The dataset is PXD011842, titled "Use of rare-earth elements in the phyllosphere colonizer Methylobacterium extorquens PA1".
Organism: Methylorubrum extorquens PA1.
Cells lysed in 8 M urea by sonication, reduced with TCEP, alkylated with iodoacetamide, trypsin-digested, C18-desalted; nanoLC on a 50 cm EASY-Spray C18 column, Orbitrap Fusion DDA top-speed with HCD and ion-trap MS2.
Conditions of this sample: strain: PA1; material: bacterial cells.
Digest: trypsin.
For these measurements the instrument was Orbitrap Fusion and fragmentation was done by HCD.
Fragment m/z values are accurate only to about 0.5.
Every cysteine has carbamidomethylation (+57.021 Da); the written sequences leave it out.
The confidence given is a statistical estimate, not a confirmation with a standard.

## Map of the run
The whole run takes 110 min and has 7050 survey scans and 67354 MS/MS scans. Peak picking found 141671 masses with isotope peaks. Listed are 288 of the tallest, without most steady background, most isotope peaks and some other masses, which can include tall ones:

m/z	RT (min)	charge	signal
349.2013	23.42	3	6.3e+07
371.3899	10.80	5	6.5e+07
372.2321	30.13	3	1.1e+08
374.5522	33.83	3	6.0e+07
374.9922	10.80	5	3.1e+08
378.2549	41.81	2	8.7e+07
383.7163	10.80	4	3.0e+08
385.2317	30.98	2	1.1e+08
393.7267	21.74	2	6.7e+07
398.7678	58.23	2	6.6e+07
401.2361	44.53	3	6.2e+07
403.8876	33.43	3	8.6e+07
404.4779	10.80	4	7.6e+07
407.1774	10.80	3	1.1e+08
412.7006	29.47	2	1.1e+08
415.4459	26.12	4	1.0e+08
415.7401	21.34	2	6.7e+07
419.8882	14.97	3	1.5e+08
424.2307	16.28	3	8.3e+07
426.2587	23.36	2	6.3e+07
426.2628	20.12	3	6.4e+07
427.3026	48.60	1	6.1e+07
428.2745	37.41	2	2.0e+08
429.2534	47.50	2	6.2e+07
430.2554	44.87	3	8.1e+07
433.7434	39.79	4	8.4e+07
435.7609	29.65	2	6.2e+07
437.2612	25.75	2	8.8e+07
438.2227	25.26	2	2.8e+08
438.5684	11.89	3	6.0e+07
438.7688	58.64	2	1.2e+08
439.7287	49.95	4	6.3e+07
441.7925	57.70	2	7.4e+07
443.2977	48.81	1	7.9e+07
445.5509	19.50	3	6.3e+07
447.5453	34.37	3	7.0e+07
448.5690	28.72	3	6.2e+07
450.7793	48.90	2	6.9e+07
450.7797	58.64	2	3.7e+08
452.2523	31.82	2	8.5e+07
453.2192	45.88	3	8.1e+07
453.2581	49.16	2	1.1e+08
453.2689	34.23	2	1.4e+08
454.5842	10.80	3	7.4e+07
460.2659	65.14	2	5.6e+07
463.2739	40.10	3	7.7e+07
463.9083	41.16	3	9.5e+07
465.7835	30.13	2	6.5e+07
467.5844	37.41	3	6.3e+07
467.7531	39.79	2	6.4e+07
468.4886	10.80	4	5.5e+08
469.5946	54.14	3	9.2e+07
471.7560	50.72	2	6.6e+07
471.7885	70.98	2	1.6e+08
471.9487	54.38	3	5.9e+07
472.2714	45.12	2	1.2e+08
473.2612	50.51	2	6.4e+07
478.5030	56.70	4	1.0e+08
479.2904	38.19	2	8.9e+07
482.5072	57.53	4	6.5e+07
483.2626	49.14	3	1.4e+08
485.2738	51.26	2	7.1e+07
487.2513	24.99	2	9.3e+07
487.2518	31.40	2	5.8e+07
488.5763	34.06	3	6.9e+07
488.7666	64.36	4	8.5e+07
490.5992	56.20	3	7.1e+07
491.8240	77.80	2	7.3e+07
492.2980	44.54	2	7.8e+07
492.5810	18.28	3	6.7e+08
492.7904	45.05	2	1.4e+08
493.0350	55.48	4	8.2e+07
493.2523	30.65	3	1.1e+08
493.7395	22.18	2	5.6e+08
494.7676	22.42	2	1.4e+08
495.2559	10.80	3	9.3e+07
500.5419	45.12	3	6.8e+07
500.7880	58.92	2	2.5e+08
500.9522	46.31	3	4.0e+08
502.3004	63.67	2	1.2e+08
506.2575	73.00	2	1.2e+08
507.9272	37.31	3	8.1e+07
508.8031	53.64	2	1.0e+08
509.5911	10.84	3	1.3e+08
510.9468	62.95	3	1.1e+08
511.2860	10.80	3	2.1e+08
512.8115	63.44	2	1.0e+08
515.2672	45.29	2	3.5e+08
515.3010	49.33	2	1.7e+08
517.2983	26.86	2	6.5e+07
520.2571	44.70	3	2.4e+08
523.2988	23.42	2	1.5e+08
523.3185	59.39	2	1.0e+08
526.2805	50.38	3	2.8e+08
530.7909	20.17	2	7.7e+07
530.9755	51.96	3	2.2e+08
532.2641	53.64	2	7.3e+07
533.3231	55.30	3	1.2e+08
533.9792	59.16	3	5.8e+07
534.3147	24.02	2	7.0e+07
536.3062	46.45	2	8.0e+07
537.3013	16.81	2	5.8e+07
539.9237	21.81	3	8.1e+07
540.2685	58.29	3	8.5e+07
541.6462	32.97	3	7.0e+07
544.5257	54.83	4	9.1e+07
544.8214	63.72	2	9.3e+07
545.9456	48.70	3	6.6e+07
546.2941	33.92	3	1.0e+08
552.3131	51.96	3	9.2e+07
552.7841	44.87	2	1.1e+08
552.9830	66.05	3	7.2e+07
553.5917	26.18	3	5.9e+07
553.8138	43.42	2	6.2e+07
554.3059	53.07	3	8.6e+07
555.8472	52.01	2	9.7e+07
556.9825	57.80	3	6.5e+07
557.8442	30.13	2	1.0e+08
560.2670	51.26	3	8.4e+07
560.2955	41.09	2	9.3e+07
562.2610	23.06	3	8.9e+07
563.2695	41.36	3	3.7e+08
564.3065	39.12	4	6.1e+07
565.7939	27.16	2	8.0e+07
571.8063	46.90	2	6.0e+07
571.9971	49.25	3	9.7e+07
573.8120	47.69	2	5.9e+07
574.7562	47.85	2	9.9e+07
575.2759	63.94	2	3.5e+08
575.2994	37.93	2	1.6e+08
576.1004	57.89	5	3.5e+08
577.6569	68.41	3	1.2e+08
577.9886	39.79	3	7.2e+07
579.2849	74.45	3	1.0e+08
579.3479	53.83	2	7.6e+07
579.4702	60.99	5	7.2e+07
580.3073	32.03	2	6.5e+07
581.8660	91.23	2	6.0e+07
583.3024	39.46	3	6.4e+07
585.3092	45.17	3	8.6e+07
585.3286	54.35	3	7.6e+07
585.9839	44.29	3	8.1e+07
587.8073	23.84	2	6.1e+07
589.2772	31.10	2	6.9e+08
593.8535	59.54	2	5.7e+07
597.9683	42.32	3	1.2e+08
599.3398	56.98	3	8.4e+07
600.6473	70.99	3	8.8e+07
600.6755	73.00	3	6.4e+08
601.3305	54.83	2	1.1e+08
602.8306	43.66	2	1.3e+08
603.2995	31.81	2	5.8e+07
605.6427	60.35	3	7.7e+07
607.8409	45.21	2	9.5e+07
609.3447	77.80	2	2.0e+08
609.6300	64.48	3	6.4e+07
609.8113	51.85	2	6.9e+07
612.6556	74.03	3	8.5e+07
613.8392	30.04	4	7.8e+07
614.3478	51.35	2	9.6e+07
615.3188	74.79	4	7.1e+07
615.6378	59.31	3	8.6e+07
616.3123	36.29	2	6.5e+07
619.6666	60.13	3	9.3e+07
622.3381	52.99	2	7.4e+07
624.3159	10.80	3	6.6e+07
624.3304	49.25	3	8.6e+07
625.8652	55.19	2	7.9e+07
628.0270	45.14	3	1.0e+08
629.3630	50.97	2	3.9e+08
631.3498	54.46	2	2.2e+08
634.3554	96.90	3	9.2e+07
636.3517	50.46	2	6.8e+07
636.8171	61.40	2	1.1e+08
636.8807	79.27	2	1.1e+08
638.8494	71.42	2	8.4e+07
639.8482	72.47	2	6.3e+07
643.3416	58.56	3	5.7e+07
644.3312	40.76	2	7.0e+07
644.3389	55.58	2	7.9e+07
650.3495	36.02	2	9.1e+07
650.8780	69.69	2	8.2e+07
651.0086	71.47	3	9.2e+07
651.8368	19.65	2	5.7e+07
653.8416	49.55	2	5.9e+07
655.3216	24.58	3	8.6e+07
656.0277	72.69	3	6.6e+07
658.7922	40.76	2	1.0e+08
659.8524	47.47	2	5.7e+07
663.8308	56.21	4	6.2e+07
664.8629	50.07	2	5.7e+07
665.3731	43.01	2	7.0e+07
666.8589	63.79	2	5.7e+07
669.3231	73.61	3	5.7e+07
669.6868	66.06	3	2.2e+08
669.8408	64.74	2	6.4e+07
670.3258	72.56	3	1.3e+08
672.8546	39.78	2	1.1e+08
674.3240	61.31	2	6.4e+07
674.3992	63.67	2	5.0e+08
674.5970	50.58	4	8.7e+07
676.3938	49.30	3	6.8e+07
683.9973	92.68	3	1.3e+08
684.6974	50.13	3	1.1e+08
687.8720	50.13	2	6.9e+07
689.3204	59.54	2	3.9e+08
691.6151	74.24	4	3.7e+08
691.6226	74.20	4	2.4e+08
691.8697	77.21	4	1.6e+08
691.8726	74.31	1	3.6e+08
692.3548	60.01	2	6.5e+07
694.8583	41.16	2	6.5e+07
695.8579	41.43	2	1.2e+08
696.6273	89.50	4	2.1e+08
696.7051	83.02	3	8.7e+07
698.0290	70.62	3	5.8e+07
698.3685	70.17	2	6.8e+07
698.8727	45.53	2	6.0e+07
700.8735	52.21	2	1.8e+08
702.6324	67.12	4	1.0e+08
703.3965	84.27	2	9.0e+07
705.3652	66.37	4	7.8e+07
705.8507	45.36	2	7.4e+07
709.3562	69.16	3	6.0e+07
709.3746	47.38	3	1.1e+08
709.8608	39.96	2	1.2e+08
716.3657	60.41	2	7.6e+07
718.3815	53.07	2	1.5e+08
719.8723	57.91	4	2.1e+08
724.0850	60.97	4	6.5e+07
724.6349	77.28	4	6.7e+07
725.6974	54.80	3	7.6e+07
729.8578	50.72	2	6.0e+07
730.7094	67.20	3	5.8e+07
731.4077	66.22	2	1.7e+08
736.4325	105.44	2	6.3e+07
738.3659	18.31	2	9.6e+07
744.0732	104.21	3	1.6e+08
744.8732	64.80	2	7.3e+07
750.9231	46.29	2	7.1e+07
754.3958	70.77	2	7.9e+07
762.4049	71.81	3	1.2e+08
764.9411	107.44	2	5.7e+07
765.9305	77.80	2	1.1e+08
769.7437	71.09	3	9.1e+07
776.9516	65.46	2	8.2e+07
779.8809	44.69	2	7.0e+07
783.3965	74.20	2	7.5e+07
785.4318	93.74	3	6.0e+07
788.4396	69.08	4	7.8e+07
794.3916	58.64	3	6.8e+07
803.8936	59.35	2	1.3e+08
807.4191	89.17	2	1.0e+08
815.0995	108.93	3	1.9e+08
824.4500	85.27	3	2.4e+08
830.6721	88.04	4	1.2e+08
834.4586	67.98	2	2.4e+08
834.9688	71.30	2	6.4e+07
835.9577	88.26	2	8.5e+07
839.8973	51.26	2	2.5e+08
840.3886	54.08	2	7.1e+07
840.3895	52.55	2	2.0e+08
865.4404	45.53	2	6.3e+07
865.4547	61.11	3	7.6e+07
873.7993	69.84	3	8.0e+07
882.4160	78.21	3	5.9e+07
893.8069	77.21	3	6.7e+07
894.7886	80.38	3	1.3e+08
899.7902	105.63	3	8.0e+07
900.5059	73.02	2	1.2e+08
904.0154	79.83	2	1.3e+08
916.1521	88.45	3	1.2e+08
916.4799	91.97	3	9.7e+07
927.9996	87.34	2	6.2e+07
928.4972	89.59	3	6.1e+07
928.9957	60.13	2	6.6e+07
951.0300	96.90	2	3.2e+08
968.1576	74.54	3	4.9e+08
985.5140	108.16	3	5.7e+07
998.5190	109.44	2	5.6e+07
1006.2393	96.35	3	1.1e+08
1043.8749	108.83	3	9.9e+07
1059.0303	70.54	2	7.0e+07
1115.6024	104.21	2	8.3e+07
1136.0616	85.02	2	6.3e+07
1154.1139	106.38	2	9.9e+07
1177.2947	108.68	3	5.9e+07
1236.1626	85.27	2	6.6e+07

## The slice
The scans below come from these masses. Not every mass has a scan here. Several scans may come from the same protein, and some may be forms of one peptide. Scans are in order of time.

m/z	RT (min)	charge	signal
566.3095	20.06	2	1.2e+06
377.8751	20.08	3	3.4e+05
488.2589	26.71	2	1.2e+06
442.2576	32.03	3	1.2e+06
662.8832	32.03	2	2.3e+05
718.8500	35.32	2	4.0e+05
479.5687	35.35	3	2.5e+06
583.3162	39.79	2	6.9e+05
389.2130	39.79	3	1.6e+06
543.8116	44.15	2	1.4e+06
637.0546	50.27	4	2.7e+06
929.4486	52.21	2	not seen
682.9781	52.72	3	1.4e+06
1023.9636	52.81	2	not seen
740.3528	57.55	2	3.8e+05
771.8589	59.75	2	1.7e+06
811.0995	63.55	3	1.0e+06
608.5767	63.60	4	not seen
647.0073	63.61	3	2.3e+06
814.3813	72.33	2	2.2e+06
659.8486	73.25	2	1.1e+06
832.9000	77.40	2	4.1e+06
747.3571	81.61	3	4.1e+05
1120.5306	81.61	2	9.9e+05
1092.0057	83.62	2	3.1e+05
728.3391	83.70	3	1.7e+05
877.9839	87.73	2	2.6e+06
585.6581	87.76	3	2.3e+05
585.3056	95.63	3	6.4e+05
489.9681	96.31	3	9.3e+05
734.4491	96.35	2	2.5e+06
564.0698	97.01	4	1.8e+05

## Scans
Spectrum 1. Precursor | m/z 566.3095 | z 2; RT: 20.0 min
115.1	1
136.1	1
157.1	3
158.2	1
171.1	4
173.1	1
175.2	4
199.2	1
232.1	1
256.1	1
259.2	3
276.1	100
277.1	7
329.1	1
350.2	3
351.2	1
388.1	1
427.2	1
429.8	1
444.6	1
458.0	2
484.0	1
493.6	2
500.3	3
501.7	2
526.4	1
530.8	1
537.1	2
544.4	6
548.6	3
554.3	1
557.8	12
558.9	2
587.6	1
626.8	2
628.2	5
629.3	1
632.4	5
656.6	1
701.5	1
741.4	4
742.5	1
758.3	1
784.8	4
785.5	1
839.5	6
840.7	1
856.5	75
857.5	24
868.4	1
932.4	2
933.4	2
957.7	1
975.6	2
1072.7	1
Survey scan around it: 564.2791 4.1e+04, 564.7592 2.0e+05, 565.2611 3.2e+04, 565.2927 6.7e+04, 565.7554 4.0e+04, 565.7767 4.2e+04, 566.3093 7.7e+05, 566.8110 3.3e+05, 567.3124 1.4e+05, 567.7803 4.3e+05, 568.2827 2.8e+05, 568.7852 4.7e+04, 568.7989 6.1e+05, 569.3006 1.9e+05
Top hit: RLTEAGIDTR (0.99)
Peaks accounted for: 175.2 [y1]; 276.1 [y2]; 632.4 [y6]; 975.6 [y9]; 500.3 [b4]; 628.2 [b6]; 741.4 [b7]; 856.5 [b8]; 157.1 [y1-H2O]; 259.2 [y2-NH3]; 544.4 [y5-NH3]; 839.5 [b8-NH3]; 629.3 [b6+i]; 742.5 [b7+i]; 857.5 [b8+i]

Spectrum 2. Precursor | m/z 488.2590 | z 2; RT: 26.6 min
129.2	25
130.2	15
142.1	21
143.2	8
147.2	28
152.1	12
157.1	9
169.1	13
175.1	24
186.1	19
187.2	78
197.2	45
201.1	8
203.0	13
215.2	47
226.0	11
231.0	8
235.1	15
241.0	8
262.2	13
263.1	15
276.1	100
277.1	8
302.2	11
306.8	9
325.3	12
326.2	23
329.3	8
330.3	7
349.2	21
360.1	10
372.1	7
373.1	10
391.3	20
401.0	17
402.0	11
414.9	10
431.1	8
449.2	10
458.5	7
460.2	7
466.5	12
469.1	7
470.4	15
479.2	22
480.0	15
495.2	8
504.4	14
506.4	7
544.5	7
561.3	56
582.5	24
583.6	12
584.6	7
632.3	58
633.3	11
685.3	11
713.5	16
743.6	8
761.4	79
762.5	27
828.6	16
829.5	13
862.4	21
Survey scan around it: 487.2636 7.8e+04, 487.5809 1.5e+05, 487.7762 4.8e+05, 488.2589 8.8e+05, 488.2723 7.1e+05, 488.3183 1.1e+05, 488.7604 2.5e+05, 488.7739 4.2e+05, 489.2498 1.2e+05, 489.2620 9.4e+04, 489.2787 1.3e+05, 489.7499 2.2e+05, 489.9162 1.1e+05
Compared with scan 1, this peptide measures about 156.10 Da lighter. Recurring here: that scan's y1, y2 and y6.
Top hit: LTEAGIDTR (0.99)
Peaks accounted for: 175.1 [y1]; 276.1 [y2]; 391.3 [y3]; 504.4 [y4]; 561.3 [y5]; 632.3 [y6]; 761.4 [y7]; 862.4 [y8]; 215.2 [b2]; 197.2 [b2-H2O]; 326.2 [b3-H2O]; 187.2 [a2]; 479.2 [precursor-H2O(2+)]; 633.3 [y6+i]; 762.5 [y7+i]

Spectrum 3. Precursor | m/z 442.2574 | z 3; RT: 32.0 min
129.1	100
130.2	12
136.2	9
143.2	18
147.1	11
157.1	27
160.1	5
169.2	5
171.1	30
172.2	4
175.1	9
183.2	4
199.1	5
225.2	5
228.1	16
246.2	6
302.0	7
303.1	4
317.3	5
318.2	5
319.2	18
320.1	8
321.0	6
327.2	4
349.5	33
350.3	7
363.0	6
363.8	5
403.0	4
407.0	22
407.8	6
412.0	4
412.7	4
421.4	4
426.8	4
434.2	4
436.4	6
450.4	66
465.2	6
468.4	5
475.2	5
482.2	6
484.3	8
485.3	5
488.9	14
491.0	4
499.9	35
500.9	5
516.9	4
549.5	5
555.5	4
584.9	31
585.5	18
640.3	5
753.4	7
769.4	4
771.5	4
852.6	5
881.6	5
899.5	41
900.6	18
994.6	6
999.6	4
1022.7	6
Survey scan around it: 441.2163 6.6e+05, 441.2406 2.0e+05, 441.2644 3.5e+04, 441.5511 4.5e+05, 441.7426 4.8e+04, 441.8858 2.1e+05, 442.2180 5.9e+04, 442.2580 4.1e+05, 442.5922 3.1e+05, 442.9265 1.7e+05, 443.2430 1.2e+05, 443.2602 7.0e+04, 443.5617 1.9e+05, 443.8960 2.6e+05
Top hit: GVAVVPERAEGIK (0.99)
Peaks accounted for: 147.1 [y1]; 317.3 [y3]; 899.5 [y8]; 450.4 [y8(2+)]; 499.9 [y9(2+)]; 549.5 [y10(2+)]; 584.9 [y11(2+)]; 157.1 [b2]; 228.1 [b3]; 327.2 [b4]; 129.1 [a2 or y1-H2O]; 900.6 [y8+i]

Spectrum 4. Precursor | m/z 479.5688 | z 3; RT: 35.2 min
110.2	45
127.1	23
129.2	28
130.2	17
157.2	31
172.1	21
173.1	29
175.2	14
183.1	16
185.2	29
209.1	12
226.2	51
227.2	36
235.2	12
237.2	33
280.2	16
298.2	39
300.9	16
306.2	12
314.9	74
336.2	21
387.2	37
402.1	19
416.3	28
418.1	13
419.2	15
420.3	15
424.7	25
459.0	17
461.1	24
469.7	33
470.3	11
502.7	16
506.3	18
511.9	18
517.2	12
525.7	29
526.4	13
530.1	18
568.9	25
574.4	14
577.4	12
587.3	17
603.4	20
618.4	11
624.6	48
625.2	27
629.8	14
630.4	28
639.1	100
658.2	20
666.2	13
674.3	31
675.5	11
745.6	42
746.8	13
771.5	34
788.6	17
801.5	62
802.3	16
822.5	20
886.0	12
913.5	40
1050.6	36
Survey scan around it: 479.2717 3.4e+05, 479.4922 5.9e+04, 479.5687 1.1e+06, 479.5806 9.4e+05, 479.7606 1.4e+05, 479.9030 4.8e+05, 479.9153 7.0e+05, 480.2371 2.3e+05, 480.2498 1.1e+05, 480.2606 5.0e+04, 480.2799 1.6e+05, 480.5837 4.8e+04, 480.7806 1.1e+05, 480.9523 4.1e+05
Top hit: ALREWDAAHPEAA (0.99)
Peaks accounted for: 387.2 [y4]; 298.2 [y6(2+)]; 185.2 [b2]; 470.3 [b4]; 771.5 [b6]; 913.5 [b8]; 1050.6 [b9]; 525.7 [b9(2+)]; 574.4 [b10(2+)]; 639.1 [b11(2+)]; 674.3 [b12(2+)]; 506.3 [y5-H2O]; 157.2 [a2]; 110.2 [immonium H]

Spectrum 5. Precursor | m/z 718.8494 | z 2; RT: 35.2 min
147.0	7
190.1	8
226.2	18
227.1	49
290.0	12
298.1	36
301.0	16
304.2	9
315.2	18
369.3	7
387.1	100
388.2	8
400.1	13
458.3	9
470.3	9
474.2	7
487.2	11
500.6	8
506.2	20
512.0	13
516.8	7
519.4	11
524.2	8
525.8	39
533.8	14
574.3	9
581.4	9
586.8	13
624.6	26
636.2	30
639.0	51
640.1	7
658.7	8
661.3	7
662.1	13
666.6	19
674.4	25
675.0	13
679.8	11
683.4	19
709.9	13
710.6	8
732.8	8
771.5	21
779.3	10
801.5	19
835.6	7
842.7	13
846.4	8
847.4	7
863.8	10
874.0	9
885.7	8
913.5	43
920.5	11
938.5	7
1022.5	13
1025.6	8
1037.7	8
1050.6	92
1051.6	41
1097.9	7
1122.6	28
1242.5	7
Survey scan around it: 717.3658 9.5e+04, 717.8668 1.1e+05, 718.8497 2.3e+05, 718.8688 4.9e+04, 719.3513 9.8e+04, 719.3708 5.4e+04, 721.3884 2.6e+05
The same neutral mass as scan 4, at another charge and at about the same time. Recurring here: scan 4's b6, b8, b9, b9(2+), b10(2+), b11(2+), y4 and y6(2+).
Top hit: ALREWDAAHPEAA (0.99)
Peaks accounted for: 387.1 [y4]; 524.2 [y5]; 298.1 [y6(2+)]; 683.4 [y12(2+)]; 470.3 [b4]; 771.5 [b6]; 913.5 [b8]; 1050.6 [b9]; 525.8 [b9(2+)]; 574.3 [b10(2+)]; 639.0 [b11(2+)]; 369.3 [y4-H2O]; 674.4 [b12(2+) or y12-H2O(2+)]; 709.9 [precursor-H2O(2+)]; 388.2 [y4+i]; 1051.6 [b9+i]

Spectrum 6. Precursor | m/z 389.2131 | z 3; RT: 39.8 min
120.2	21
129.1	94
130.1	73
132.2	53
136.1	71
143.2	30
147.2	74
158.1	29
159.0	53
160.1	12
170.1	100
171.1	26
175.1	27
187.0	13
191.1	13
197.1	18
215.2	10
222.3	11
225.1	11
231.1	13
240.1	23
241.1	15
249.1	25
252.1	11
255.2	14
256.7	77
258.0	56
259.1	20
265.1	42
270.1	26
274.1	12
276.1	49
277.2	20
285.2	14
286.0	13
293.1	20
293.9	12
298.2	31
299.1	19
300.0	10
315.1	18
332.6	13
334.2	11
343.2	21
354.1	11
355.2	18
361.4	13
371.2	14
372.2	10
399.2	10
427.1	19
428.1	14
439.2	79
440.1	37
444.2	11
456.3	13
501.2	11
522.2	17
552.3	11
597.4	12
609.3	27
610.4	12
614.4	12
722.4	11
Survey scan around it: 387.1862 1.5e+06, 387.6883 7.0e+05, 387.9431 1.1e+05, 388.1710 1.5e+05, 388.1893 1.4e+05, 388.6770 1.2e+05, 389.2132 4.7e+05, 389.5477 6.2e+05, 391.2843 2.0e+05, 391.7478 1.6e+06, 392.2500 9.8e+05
Top hit: WKEIGLYEK (0.99)
Peaks accounted for: 147.2 [y1]; 276.1 [y2]; 439.2 [y3]; 552.3 [y4]; 609.3 [y5]; 722.4 [y6]; 315.1 [b2]; 158.1 [b2(2+)]; 444.2 [b3]; 614.4 [b5]; 129.1 [y1-H2O]; 136.1 [immonium Y]; 159.0 [immonium W]; 610.4 [y5+i]

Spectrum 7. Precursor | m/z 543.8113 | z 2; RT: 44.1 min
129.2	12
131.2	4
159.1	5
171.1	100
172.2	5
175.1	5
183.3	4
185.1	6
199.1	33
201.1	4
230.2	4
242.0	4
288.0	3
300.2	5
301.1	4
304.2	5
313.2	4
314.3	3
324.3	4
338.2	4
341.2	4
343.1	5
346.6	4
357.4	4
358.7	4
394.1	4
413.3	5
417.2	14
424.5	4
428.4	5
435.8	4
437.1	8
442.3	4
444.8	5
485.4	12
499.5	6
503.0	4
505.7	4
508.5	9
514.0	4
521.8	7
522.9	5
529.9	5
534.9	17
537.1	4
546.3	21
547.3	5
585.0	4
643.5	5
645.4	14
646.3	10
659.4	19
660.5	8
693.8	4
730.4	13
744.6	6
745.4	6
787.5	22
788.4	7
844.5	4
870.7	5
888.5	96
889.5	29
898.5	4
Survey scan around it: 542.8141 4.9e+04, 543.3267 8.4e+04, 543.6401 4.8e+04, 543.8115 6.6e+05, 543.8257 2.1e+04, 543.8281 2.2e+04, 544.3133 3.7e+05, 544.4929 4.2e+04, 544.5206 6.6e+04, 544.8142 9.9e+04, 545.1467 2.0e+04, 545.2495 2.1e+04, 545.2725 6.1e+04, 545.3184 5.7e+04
Top hit: VVTGALEIER (0.99)
Peaks accounted for: 175.1 [y1]; 304.2 [y2]; 417.2 [y3]; 546.3 [y4]; 659.4 [y5]; 730.4 [y6]; 787.5 [y7]; 888.5 [y8]; 199.1 [b2]; 300.2 [b3]; 485.4 [y9-H2O(2+)]; 171.1 [a2]; 534.9 [precursor-H2O(2+)]; 547.3 [y4+i]; 660.5 [y5+i]; 788.4 [y7+i]; 889.5 [y8+i]

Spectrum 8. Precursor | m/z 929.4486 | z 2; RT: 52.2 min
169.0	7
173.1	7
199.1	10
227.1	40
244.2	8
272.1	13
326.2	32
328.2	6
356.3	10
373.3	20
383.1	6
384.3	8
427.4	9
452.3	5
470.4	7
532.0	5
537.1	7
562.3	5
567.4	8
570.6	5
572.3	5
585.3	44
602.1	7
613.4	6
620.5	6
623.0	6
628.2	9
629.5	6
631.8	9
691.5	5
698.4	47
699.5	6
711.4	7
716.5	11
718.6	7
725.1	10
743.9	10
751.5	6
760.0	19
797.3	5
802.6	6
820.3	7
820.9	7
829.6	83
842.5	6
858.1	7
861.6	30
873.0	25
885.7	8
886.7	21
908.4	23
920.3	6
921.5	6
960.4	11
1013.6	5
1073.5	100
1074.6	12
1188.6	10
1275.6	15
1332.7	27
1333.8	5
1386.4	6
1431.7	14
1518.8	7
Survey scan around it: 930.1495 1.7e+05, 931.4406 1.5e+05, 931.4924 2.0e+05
Top hit: VTPEVGSDPDYPEVTPR (0.99)
Peaks accounted for: 272.1 [y2]; 373.3 [y3]; 698.4 [y6]; 861.6 [y7]; 1073.5 [y9]; 1188.6 [y10]; 1275.6 [y11]; 1332.7 [y12]; 1431.7 [y13]; 716.5 [y13(2+)]; 829.6 [y15(2+)]; 427.4 [b4]; 356.3 [y3-NH3]; 173.1 [a2]; 699.5 [y6+i]; 1074.6 [y9+i]; 1333.8 [y12+i]

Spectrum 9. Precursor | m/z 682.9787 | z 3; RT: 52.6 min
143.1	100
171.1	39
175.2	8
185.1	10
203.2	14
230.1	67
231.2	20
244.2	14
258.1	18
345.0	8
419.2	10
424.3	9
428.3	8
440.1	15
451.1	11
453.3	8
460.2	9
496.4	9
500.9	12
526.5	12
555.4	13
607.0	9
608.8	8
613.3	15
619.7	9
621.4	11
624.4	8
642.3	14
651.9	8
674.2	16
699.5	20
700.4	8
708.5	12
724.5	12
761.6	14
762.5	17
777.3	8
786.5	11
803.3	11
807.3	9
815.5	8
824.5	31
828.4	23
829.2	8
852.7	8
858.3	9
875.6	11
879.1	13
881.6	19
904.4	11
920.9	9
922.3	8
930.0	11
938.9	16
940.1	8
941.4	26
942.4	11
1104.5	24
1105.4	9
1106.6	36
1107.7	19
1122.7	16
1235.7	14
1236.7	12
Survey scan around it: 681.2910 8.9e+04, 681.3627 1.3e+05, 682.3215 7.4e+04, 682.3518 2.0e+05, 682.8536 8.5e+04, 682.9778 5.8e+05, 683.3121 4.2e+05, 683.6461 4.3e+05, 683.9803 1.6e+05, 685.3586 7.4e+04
Top hit: AVDGGPDTVMYLEGSDQHR (0.99)
Peaks accounted for: 175.2 [y1]; 555.4 [y4]; 642.3 [y5]; 699.5 [y6]; 828.4 [y7]; 941.4 [y8]; 1104.5 [y9]; 1235.7 [y10]; 824.5 [y14(2+)]; 881.6 [y16(2+)]; 938.9 [y17(2+)]; 171.1 [b2]; 1106.6 [b11]; 624.4 [y5-H2O]; 815.5 [y14-H2O(2+)]; 143.1 [a2]; 258.1 [a3]; 700.4 [y6+i]; 829.2 [y7+i]; 942.4 [y8+i]; 1105.4 [y9+i]; 1107.7 [b11+i]; 1236.7 [y10+i]

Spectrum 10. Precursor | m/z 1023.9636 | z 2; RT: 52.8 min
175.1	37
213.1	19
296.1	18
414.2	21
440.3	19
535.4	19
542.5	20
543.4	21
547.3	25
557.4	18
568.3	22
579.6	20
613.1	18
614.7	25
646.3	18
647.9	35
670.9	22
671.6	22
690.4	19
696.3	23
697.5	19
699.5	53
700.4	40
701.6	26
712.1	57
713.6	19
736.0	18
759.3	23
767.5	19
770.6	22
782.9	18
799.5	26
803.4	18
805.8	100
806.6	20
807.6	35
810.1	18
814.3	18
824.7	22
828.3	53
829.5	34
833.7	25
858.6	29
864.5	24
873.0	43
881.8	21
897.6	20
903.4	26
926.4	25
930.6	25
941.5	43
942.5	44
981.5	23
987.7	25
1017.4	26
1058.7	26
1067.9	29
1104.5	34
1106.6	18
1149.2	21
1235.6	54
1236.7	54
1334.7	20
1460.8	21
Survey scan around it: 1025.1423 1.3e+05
Same neutral mass as scan 9, at another charge and at about the same time. Recurring here: scan 9's b11, y1, y6, y7, y8, y9 and y10.
Top hit: AVDGGPDTVMYLEGSDQHR (0.99)
Peaks accounted for: 175.1 [y1]; 440.3 [y3]; 699.5 [y6]; 828.3 [y7]; 941.5 [y8]; 1104.5 [y9]; 1235.6 [y10]; 1334.7 [y11]; 1106.6 [b11]; 696.3 [b8-NH3]; 829.5 [y7+i]

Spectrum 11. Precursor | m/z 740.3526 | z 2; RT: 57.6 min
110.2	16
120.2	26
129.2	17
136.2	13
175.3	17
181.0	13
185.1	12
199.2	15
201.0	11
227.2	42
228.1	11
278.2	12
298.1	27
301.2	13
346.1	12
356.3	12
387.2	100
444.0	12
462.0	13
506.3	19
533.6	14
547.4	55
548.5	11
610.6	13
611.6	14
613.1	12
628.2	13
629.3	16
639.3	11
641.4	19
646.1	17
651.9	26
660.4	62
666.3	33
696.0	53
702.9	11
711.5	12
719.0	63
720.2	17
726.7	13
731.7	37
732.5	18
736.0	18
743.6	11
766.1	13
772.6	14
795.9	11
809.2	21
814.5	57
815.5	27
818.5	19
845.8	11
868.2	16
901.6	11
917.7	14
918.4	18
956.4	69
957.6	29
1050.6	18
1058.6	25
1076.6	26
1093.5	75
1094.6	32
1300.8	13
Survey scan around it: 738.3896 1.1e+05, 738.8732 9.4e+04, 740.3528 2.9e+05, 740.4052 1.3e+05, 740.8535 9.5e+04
Top hit: [Carbamyl]-ALREWDAAHPEAA (0.40)
Peaks accounted for: 387.2 [y4]; 666.3 [y7]; 814.5 [b6]; 956.4 [b8]; 1093.5 [b9]; 547.4 [b9(2+)]; 660.4 [b11(2+)]; 696.0 [b12(2+)]; 506.3 [y5-H2O]; 1076.6 [b9-NH3]; 356.3 [a3]; 731.7 [precursor-H2O(2+)]; 110.2 [immonium H]; 815.5 [b6+i]; 957.6 [b8+i]; 1094.6 [b9+i]

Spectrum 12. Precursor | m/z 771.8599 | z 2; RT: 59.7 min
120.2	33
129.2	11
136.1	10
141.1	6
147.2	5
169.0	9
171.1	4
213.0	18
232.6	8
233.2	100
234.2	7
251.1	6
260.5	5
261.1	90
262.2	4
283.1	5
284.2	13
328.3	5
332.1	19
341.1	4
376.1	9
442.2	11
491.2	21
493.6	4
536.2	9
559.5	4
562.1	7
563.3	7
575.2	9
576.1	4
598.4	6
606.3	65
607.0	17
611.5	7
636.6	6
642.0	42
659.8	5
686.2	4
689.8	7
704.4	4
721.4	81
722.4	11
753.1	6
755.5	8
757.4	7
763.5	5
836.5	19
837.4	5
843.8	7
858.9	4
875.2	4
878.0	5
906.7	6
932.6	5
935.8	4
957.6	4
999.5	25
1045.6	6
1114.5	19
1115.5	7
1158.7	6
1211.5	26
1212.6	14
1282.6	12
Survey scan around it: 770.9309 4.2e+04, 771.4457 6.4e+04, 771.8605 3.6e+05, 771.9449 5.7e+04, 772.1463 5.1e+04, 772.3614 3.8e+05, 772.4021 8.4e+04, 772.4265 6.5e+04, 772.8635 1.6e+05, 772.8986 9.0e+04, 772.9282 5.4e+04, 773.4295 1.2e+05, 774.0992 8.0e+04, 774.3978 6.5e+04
Top hit: FLAPDYDPANYEK (0.99)
Peaks accounted for: 147.2 [y1]; 721.4 [y6]; 836.5 [y7]; 999.5 [y8]; 1114.5 [y9]; 1211.5 [y10]; 606.3 [y10(2+)]; 1282.6 [y11]; 642.0 [y11(2+)]; 261.1 [b2]; 332.1 [b3]; 129.2 [y1-H2O]; 536.2 [y4-NH3]; 704.4 [y6-NH3]; 233.2 [a2]; 136.1 [immonium Y]; 722.4 [y6+i]; 837.4 [y7+i]; 1115.5 [y9+i]; 1212.6 [y10+i]

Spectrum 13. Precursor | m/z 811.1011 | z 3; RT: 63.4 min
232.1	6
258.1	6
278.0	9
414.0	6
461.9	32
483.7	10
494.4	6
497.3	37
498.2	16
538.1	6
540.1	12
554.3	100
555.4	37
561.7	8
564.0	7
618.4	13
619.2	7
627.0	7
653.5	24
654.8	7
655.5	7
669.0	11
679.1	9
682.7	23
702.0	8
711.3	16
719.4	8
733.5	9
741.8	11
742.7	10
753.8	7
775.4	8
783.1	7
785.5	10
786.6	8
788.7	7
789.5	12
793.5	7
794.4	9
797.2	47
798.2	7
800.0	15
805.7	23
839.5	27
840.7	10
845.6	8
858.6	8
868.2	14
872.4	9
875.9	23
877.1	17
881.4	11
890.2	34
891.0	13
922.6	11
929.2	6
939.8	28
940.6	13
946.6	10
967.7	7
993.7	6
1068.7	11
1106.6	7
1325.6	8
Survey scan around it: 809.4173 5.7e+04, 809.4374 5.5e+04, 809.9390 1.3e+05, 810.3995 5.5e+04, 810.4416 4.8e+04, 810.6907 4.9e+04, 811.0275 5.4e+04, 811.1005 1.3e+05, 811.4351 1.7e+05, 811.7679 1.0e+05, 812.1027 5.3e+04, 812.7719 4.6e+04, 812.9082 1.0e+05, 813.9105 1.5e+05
Top hit: TLRETALHAIEQTQWVPPQGR (0.99)
Peaks accounted for: 232.1 [y2]; 554.3 [y5]; 278.0 [y5(2+)]; 653.5 [y6]; 839.5 [y7]; 967.7 [y8]; 1068.7 [y9]; 1325.6 [y11]; 785.5 [b7]; 922.6 [b8]; 461.9 [b8(2+)]; 993.7 [b9]; 497.3 [b9(2+)]; 1106.6 [b10]; 618.4 [b11(2+)]; 682.7 [b12(2+)]; 797.2 [b14(2+)]; 890.2 [b15(2+)]; 939.8 [b16(2+)]; 555.4 [y5+i]; 840.7 [y7+i]

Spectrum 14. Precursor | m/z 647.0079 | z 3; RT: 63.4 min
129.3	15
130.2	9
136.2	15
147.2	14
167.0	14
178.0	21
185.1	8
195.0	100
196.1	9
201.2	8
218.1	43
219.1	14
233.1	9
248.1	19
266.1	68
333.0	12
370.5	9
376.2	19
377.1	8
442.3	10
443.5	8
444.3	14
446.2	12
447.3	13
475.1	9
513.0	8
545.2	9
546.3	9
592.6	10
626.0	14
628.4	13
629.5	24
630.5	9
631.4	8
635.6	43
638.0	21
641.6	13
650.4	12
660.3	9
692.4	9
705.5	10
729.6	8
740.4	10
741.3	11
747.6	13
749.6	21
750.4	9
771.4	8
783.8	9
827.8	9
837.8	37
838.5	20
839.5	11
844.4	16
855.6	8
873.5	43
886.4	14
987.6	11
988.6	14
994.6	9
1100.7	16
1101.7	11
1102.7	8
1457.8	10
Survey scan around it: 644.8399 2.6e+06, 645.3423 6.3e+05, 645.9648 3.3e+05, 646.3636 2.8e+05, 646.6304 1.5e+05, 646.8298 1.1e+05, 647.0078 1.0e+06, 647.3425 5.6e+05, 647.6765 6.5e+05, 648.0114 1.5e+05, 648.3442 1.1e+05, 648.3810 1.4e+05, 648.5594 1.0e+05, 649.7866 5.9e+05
Top hit: GHAPYDVVLTHGFVLDAK (0.99)
Peaks accounted for: 147.2 [y1]; 218.1 [y2]; 446.2 [y4]; 692.4 [y6]; 886.4 [y8]; 987.6 [y9]; 1100.7 [y10]; 837.8 [y15(2+)]; 195.0 [b2]; 266.1 [b3]; 740.4 [b7]; 747.6 [b14(2+)]; 248.1 [b3-H2O]; 167.0 [a2 or y3(2+)]; 1101.7 [y10+i]

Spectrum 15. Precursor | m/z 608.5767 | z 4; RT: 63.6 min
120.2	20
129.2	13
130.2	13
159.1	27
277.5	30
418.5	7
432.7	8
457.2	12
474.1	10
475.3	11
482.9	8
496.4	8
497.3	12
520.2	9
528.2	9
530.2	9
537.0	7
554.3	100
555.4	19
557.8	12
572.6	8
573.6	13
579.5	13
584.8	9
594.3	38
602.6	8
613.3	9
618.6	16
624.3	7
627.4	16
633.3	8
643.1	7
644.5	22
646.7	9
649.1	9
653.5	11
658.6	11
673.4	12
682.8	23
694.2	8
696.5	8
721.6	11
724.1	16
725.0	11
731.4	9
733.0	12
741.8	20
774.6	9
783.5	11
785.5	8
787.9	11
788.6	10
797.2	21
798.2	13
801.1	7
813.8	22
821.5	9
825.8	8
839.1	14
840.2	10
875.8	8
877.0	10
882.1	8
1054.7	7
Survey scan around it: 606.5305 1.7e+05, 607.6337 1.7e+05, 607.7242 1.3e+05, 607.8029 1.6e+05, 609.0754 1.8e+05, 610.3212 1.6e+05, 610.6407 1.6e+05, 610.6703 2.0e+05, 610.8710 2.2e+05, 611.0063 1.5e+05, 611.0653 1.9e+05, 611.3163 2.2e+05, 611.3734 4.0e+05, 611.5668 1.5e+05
The same neutral mass as scan 13, at another charge and at about the same time. The peaks in common include that scan's b7, b9(2+), b11(2+), b12(2+), b14(2+), y5, y5(2+) and y6.
Top hit: TLRETALHAIEQTQWVPPQGR (0.99)
Peaks accounted for: 457.2 [y4]; 554.3 [y5]; 277.5 [y5(2+)]; 653.5 [y6]; 785.5 [b7]; 497.3 [b9(2+)]; 618.6 [b11(2+)]; 682.8 [b12(2+)]; 733.0 [b13(2+)]; 797.2 [b14(2+)]; 673.4 [b12-H2O(2+)]; 724.1 [b13-H2O(2+)]; 159.1 [immonium W]; 555.4 [y5+i]

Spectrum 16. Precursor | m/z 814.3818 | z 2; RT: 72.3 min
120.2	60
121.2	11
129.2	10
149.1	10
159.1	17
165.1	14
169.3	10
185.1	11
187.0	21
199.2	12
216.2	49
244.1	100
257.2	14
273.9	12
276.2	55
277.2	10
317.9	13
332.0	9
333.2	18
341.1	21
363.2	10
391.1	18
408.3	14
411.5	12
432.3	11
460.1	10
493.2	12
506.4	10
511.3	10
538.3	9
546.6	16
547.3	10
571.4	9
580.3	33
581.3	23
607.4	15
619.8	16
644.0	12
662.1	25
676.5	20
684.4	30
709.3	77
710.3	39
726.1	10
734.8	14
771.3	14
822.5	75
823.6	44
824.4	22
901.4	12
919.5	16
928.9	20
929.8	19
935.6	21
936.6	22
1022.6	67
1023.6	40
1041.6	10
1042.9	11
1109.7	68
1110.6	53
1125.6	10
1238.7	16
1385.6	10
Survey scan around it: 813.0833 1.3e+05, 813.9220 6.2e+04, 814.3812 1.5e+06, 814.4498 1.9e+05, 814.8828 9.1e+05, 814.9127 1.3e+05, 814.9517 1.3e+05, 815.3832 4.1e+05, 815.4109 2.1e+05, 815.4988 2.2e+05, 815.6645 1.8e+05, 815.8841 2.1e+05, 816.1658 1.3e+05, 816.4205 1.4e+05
Top hit: GWFQSSLLESCGTR (0.99)
Peaks accounted for: 276.2 [y2]; 333.2 [y3]; 493.2 [y4]; 580.3 [y5]; 709.3 [y6]; 822.5 [y7]; 935.6 [y8]; 1022.6 [y9]; 1109.7 [y10]; 244.1 [b2]; 391.1 [b3]; 919.5 [b8]; 901.4 [b8-H2O]; 216.2 [a2]; 363.2 [a3]; 120.2 [immonium F]; 159.1 [immonium W]; 710.3 [y6+i]; 823.6 [y7+i]; 1023.6 [y9+i]; 1110.6 [y10+i]

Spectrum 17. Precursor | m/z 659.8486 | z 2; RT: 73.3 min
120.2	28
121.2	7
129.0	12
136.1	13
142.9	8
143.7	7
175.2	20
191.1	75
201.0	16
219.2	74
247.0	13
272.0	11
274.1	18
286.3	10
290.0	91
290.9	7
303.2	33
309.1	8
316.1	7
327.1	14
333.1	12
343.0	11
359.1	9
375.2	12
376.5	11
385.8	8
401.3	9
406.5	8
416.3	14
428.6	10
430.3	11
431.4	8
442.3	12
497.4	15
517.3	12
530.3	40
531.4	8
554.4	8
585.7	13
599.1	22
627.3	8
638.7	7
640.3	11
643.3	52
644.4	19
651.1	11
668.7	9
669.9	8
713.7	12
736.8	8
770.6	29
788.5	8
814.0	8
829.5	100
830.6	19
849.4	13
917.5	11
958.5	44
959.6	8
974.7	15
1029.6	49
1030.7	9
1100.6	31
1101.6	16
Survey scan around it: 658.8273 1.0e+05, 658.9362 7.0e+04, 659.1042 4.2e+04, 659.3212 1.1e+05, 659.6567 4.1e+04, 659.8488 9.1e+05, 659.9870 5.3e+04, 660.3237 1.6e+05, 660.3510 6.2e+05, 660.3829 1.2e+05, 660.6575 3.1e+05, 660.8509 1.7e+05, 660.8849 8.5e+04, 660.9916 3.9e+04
Top hit: AFAAEWLNIQR (0.99)
Peaks accounted for: 175.2 [y1]; 303.2 [y2]; 416.3 [y3]; 530.3 [y4]; 643.3 [y5]; 829.5 [y6]; 958.5 [y7]; 1029.6 [y8]; 1100.6 [y9]; 219.2 [b2]; 201.0 [b2-H2O]; 191.1 [a2]; 651.1 [precursor-H2O(2+)]; 120.2 [immonium F]; 531.4 [y4+i]; 644.4 [y5+i]; 830.6 [y6+i]; 959.6 [y7+i]; 1030.7 [y8+i]; 1101.6 [y9+i]

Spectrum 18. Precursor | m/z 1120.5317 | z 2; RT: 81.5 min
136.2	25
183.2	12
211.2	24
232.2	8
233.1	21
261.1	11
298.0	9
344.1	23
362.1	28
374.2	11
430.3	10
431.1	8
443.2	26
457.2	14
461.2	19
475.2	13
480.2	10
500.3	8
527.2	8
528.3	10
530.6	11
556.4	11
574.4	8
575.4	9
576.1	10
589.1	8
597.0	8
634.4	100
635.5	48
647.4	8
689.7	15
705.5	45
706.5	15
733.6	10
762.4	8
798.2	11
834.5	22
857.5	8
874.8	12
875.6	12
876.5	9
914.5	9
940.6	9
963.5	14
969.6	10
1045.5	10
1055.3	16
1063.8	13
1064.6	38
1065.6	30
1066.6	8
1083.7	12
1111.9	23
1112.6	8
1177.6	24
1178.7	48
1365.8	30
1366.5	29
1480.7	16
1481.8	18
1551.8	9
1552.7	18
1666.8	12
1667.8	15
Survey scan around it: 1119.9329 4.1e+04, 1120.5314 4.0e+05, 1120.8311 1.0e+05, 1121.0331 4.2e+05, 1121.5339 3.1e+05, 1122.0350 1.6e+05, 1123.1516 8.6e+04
Top hit: IPYTVDADGMLTEEAPGFTGR (0.99)
Peaks accounted for: 232.2 [y2]; 480.2 [y4]; 634.4 [y6]; 705.5 [y7]; 834.5 [y8]; 963.5 [y9]; 1064.6 [y10]; 1177.6 [y11]; 1365.8 [y13]; 1480.7 [y14]; 1551.8 [y15]; 1666.8 [y16]; 211.2 [b2]; 374.2 [b3]; 475.2 [b4]; 574.4 [b5]; 556.4 [b5-H2O]; 857.5 [b8-H2O]; 914.5 [b9-H2O]; 1045.5 [b10-H2O]; 183.2 [a2]; 136.2 [immonium Y]; 635.5 [y6+i]; 706.5 [y7+i]; 1065.6 [y10+i]; 1481.8 [y14+i]; 1667.8 [y16+i]

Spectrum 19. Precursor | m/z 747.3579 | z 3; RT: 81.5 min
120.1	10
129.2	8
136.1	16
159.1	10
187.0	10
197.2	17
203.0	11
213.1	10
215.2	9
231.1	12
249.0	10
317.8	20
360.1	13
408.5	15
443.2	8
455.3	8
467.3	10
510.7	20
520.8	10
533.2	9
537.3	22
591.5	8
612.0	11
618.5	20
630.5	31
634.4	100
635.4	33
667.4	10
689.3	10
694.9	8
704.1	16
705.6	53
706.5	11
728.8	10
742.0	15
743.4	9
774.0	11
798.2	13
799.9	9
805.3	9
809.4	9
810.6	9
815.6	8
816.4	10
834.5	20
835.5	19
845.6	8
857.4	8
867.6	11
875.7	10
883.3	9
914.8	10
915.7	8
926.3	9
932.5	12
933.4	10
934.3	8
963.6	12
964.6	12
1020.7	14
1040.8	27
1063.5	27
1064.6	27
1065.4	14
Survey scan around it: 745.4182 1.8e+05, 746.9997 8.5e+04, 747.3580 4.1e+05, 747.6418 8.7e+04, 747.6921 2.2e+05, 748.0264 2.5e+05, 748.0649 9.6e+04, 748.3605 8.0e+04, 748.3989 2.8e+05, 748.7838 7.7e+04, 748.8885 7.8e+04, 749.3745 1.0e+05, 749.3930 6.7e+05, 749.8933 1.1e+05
Same neutral mass as scan 18, at another charge and at about the same time. Recurring here: scan 18's y6, y7, y8 and y9.
Top hit: IPYTVDADGMLTEEAPGFTGR (0.99)
Peaks accounted for: 537.3 [y5]; 634.4 [y6]; 317.8 [y6(2+)]; 705.6 [y7]; 834.5 [y8]; 963.6 [y9]; 689.3 [b6]; 932.5 [b9]; 1063.5 [b10]; 704.1 [b13(2+)]; 215.2 [y2-NH3]; 816.4 [y8-H2O]; 857.4 [b8-H2O]; 630.5 [b12-H2O(2+)]; 694.9 [b13-H2O(2+)]; 120.1 [immonium F]; 136.1 [immonium Y]; 635.4 [y6+i]; 706.5 [y7+i]

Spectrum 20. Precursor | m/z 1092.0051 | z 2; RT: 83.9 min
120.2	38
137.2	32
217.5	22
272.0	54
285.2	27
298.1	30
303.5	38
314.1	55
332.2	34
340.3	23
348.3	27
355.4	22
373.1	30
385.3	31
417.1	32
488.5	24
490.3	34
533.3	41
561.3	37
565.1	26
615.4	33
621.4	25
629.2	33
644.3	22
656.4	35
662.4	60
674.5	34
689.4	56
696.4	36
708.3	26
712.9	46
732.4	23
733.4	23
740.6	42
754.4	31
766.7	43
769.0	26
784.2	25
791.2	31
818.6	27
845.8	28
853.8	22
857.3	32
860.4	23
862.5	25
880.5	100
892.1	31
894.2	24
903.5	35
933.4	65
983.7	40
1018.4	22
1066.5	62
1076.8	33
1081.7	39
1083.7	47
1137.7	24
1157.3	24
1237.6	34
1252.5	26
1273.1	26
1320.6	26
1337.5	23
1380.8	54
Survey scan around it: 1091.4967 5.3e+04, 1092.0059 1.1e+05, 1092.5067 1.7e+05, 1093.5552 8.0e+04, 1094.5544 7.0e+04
Top hit: IAEAFAAEGADAWFAEGATER (0.99)
Peaks accounted for: 533.3 [y5]; 662.4 [y6]; 733.4 [y7]; 880.5 [y8]; 1066.5 [y9]; 1137.7 [y10]; 1252.5 [y11]; 1380.8 [y13]; 791.2 [y15(2+)]; 314.1 [b3]; 385.3 [b4]; 674.5 [b7]; 860.4 [b9]; 644.3 [y6-H2O]; 862.5 [y8-H2O]; 656.4 [b7-H2O]; 120.2 [immonium F]

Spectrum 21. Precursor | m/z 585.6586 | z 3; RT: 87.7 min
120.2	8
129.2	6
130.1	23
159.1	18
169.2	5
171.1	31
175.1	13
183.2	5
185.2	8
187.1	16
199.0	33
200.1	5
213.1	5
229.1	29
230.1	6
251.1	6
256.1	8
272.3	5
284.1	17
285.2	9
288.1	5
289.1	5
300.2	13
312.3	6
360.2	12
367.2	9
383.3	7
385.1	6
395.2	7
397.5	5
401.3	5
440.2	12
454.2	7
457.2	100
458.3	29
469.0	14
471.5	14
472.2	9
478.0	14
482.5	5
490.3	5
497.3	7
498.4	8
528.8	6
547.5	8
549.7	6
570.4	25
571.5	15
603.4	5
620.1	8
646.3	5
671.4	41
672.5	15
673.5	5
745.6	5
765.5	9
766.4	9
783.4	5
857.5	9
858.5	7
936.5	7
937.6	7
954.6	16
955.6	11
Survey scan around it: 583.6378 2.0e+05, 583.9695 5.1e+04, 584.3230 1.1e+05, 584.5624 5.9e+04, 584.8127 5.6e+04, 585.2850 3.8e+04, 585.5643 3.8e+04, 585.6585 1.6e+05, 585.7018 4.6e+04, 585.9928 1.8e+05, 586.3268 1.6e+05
Top hit: VVIWTTTPWTLPANR (0.99)
Peaks accounted for: 175.1 [y1]; 360.2 [y3]; 457.2 [y4]; 229.1 [y4(2+)]; 570.4 [y5]; 671.4 [y6]; 857.5 [y7]; 954.6 [y8]; 478.0 [y8(2+)]; 199.0 [b2]; 312.3 [b3]; 498.4 [b4]; 401.3 [b7(2+)]; 936.5 [y8-H2O]; 469.0 [y8-H2O(2+)]; 171.1 [a2]; 159.1 [immonium W]; 458.3 [y4+i]; 672.5 [y6+i]; 955.6 [y8+i]

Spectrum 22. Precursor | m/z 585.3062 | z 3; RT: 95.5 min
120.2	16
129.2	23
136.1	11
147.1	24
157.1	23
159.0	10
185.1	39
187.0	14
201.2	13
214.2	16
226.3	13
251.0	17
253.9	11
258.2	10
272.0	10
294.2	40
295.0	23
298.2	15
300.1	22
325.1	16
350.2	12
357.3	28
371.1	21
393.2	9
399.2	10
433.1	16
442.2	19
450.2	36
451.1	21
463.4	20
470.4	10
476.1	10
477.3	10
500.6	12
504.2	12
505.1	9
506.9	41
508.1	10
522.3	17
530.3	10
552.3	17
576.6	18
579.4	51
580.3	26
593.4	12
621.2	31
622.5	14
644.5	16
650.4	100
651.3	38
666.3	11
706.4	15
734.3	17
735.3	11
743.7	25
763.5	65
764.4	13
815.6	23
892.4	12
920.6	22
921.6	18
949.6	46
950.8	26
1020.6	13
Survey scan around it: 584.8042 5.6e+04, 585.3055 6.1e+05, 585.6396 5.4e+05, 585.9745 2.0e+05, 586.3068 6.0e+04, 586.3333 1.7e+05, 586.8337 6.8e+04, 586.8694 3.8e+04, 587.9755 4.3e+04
Top hit: VGDSYVLADALAEGVFK (0.99)
Peaks accounted for: 147.1 [y1]; 294.2 [y2]; 393.2 [y3]; 450.2 [y4]; 579.4 [y5]; 650.4 [y6]; 763.5 [y7]; 949.6 [y9]; 1020.6 [y10]; 157.1 [b2]; 522.3 [b5]; 621.2 [b6]; 734.3 [b7]; 920.6 [b9]; 504.2 [b5-H2O]; 129.2 [a2 or y1-H2O]; 120.2 [immonium F]; 136.1 [immonium Y]; 580.3 [y5+i]; 651.3 [y6+i]; 764.4 [y7+i]

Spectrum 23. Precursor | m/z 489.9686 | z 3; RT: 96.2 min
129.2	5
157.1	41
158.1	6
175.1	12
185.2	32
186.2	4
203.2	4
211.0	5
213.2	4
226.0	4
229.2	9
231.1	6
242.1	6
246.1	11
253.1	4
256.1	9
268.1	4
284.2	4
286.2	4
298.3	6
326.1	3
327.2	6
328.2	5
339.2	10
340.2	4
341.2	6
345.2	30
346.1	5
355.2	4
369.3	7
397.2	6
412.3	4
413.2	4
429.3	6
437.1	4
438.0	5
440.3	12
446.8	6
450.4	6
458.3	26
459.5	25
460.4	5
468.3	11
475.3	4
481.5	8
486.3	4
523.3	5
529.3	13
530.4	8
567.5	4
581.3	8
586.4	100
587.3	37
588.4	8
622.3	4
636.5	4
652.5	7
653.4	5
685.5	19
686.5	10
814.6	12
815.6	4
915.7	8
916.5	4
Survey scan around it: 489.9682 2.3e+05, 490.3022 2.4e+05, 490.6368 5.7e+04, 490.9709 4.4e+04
Top hit: ALIAALTEVGALVAR (0.99)
Peaks accounted for: 175.1 [y1]; 246.1 [y2]; 345.2 [y3]; 458.3 [y4]; 529.3 [y5]; 586.4 [y6]; 685.5 [y7]; 814.6 [y8]; 915.7 [y9]; 185.2 [b2]; 298.3 [b3]; 369.3 [b4]; 440.3 [b5]; 229.2 [y2-NH3]; 327.2 [y3-H2O]; 157.1 [y1-H2O or a2]; 587.3 [y6+i]; 686.5 [y7+i]; 815.6 [y8+i]; 916.5 [y9+i]

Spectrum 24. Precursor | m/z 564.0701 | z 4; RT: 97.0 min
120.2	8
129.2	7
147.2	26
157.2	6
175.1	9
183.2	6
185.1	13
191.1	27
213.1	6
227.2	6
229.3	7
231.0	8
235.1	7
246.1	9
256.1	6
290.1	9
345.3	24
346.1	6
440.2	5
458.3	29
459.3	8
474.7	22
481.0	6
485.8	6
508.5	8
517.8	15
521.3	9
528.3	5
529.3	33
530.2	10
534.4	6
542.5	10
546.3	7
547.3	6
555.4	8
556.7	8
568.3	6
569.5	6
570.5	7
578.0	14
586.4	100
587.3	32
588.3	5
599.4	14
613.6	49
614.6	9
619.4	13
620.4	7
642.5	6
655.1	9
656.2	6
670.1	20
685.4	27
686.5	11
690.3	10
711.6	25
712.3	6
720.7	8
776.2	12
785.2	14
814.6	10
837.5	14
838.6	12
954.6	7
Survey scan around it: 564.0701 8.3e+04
Relative to scan 23, this peptide measures about 785.37 Da heavier. The peaks in common include scan 23's y1, y2, y3, y4, y5, y6, y7 and y8.
Top hit: GDKGDANKALIAALTEVGALVAR (0.99)
Peaks accounted for: 175.1 [y1]; 246.1 [y2]; 345.3 [y3]; 458.3 [y4]; 529.3 [y5]; 586.4 [y6]; 685.4 [y7]; 814.6 [y8]; 642.5 [y13(2+)]; 485.8 [b10(2+)]; 542.5 [b11(2+)]; 578.0 [b12(2+)]; 613.6 [b13(2+)]; 785.2 [b16(2+)]; 599.4 [b19(3+)]; 157.2 [y1-H2O]; 568.3 [y6-H2O]; 711.6 [b15-H2O(2+)]; 670.1 [b14(2+) or b21(3+)]; 459.3 [y4+i]; 530.2 [y5+i]; 587.3 [y6+i]; 686.5 [y7+i]

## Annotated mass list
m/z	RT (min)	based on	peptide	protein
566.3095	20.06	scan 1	RLTEAGIDTR	ileS
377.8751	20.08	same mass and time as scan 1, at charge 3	RLTEAGIDTR	ileS
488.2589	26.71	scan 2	LTEAGIDTR	ileS
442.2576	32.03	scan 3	GVAVVPERAEGIK	ileS
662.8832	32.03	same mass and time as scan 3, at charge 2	GVAVVPERAEGIK	ileS
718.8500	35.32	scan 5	ALREWDAAHPEAA	ileS
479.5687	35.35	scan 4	ALREWDAAHPEAA	ileS
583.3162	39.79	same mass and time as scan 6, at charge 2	WKEIGLYEK	ileS
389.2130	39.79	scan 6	WKEIGLYEK	ileS
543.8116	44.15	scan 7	VVTGALEIER	ileS
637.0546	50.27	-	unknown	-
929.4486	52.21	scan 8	VTPEVGSDPDYPEVTPR	ileS
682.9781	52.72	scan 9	AVDGGPDTVMYLEGSDQHR	ileS
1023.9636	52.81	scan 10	AVDGGPDTVMYLEGSDQHR	ileS
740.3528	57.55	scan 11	[Carbamyl]-ALREWDAAHPEAA (only a guess)	ileS, if the peptide is right
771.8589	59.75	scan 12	FLAPDYDPANYEK	ileS
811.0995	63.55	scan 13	TLRETALHAIEQTQWVPPQGR	ileS
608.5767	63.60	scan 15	TLRETALHAIEQTQWVPPQGR	ileS
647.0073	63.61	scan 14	GHAPYDVVLTHGFVLDAK	ileS
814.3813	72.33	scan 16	GWFQSSLLESCGTR	ileS
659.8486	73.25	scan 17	AFAAEWLNIQR	ileS
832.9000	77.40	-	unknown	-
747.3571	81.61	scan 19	IPYTVDADGMLTEEAPGFTGR	ileS
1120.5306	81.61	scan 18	IPYTVDADGMLTEEAPGFTGR	ileS
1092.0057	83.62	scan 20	IAEAFAAEGADAWFAEGATER	a variant or close relative of ileS
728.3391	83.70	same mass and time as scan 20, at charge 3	IAEAFAAEGADAWFAEGATER	a variant or close relative of ileS
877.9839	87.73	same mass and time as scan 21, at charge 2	VVIWTTTPWTLPANR	ileS
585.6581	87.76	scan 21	VVIWTTTPWTLPANR	ileS
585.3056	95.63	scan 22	VGDSYVLADALAEGVFK	ileS
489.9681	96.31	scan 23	ALIAALTEVGALVAR	a variant or close relative of ileS
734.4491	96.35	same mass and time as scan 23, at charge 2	ALIAALTEVGALVAR	a variant or close relative of ileS
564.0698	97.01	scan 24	GDKGDANKALIAALTEVGALVAR	a variant or close relative of ileS

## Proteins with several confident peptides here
- Scans 1, 2, 3, 4, 5, 6, 7, 8, 9, 10, 12, 13, 14, 15, 16, 17, 18, 19, 20, 21, 22, 23 and 24: 19 peptides of Isoleucine--tRNA ligase (ileS, B7L2F7, Methylorubrum extorquens) or of its close relatives. Scan 11 may belong here too.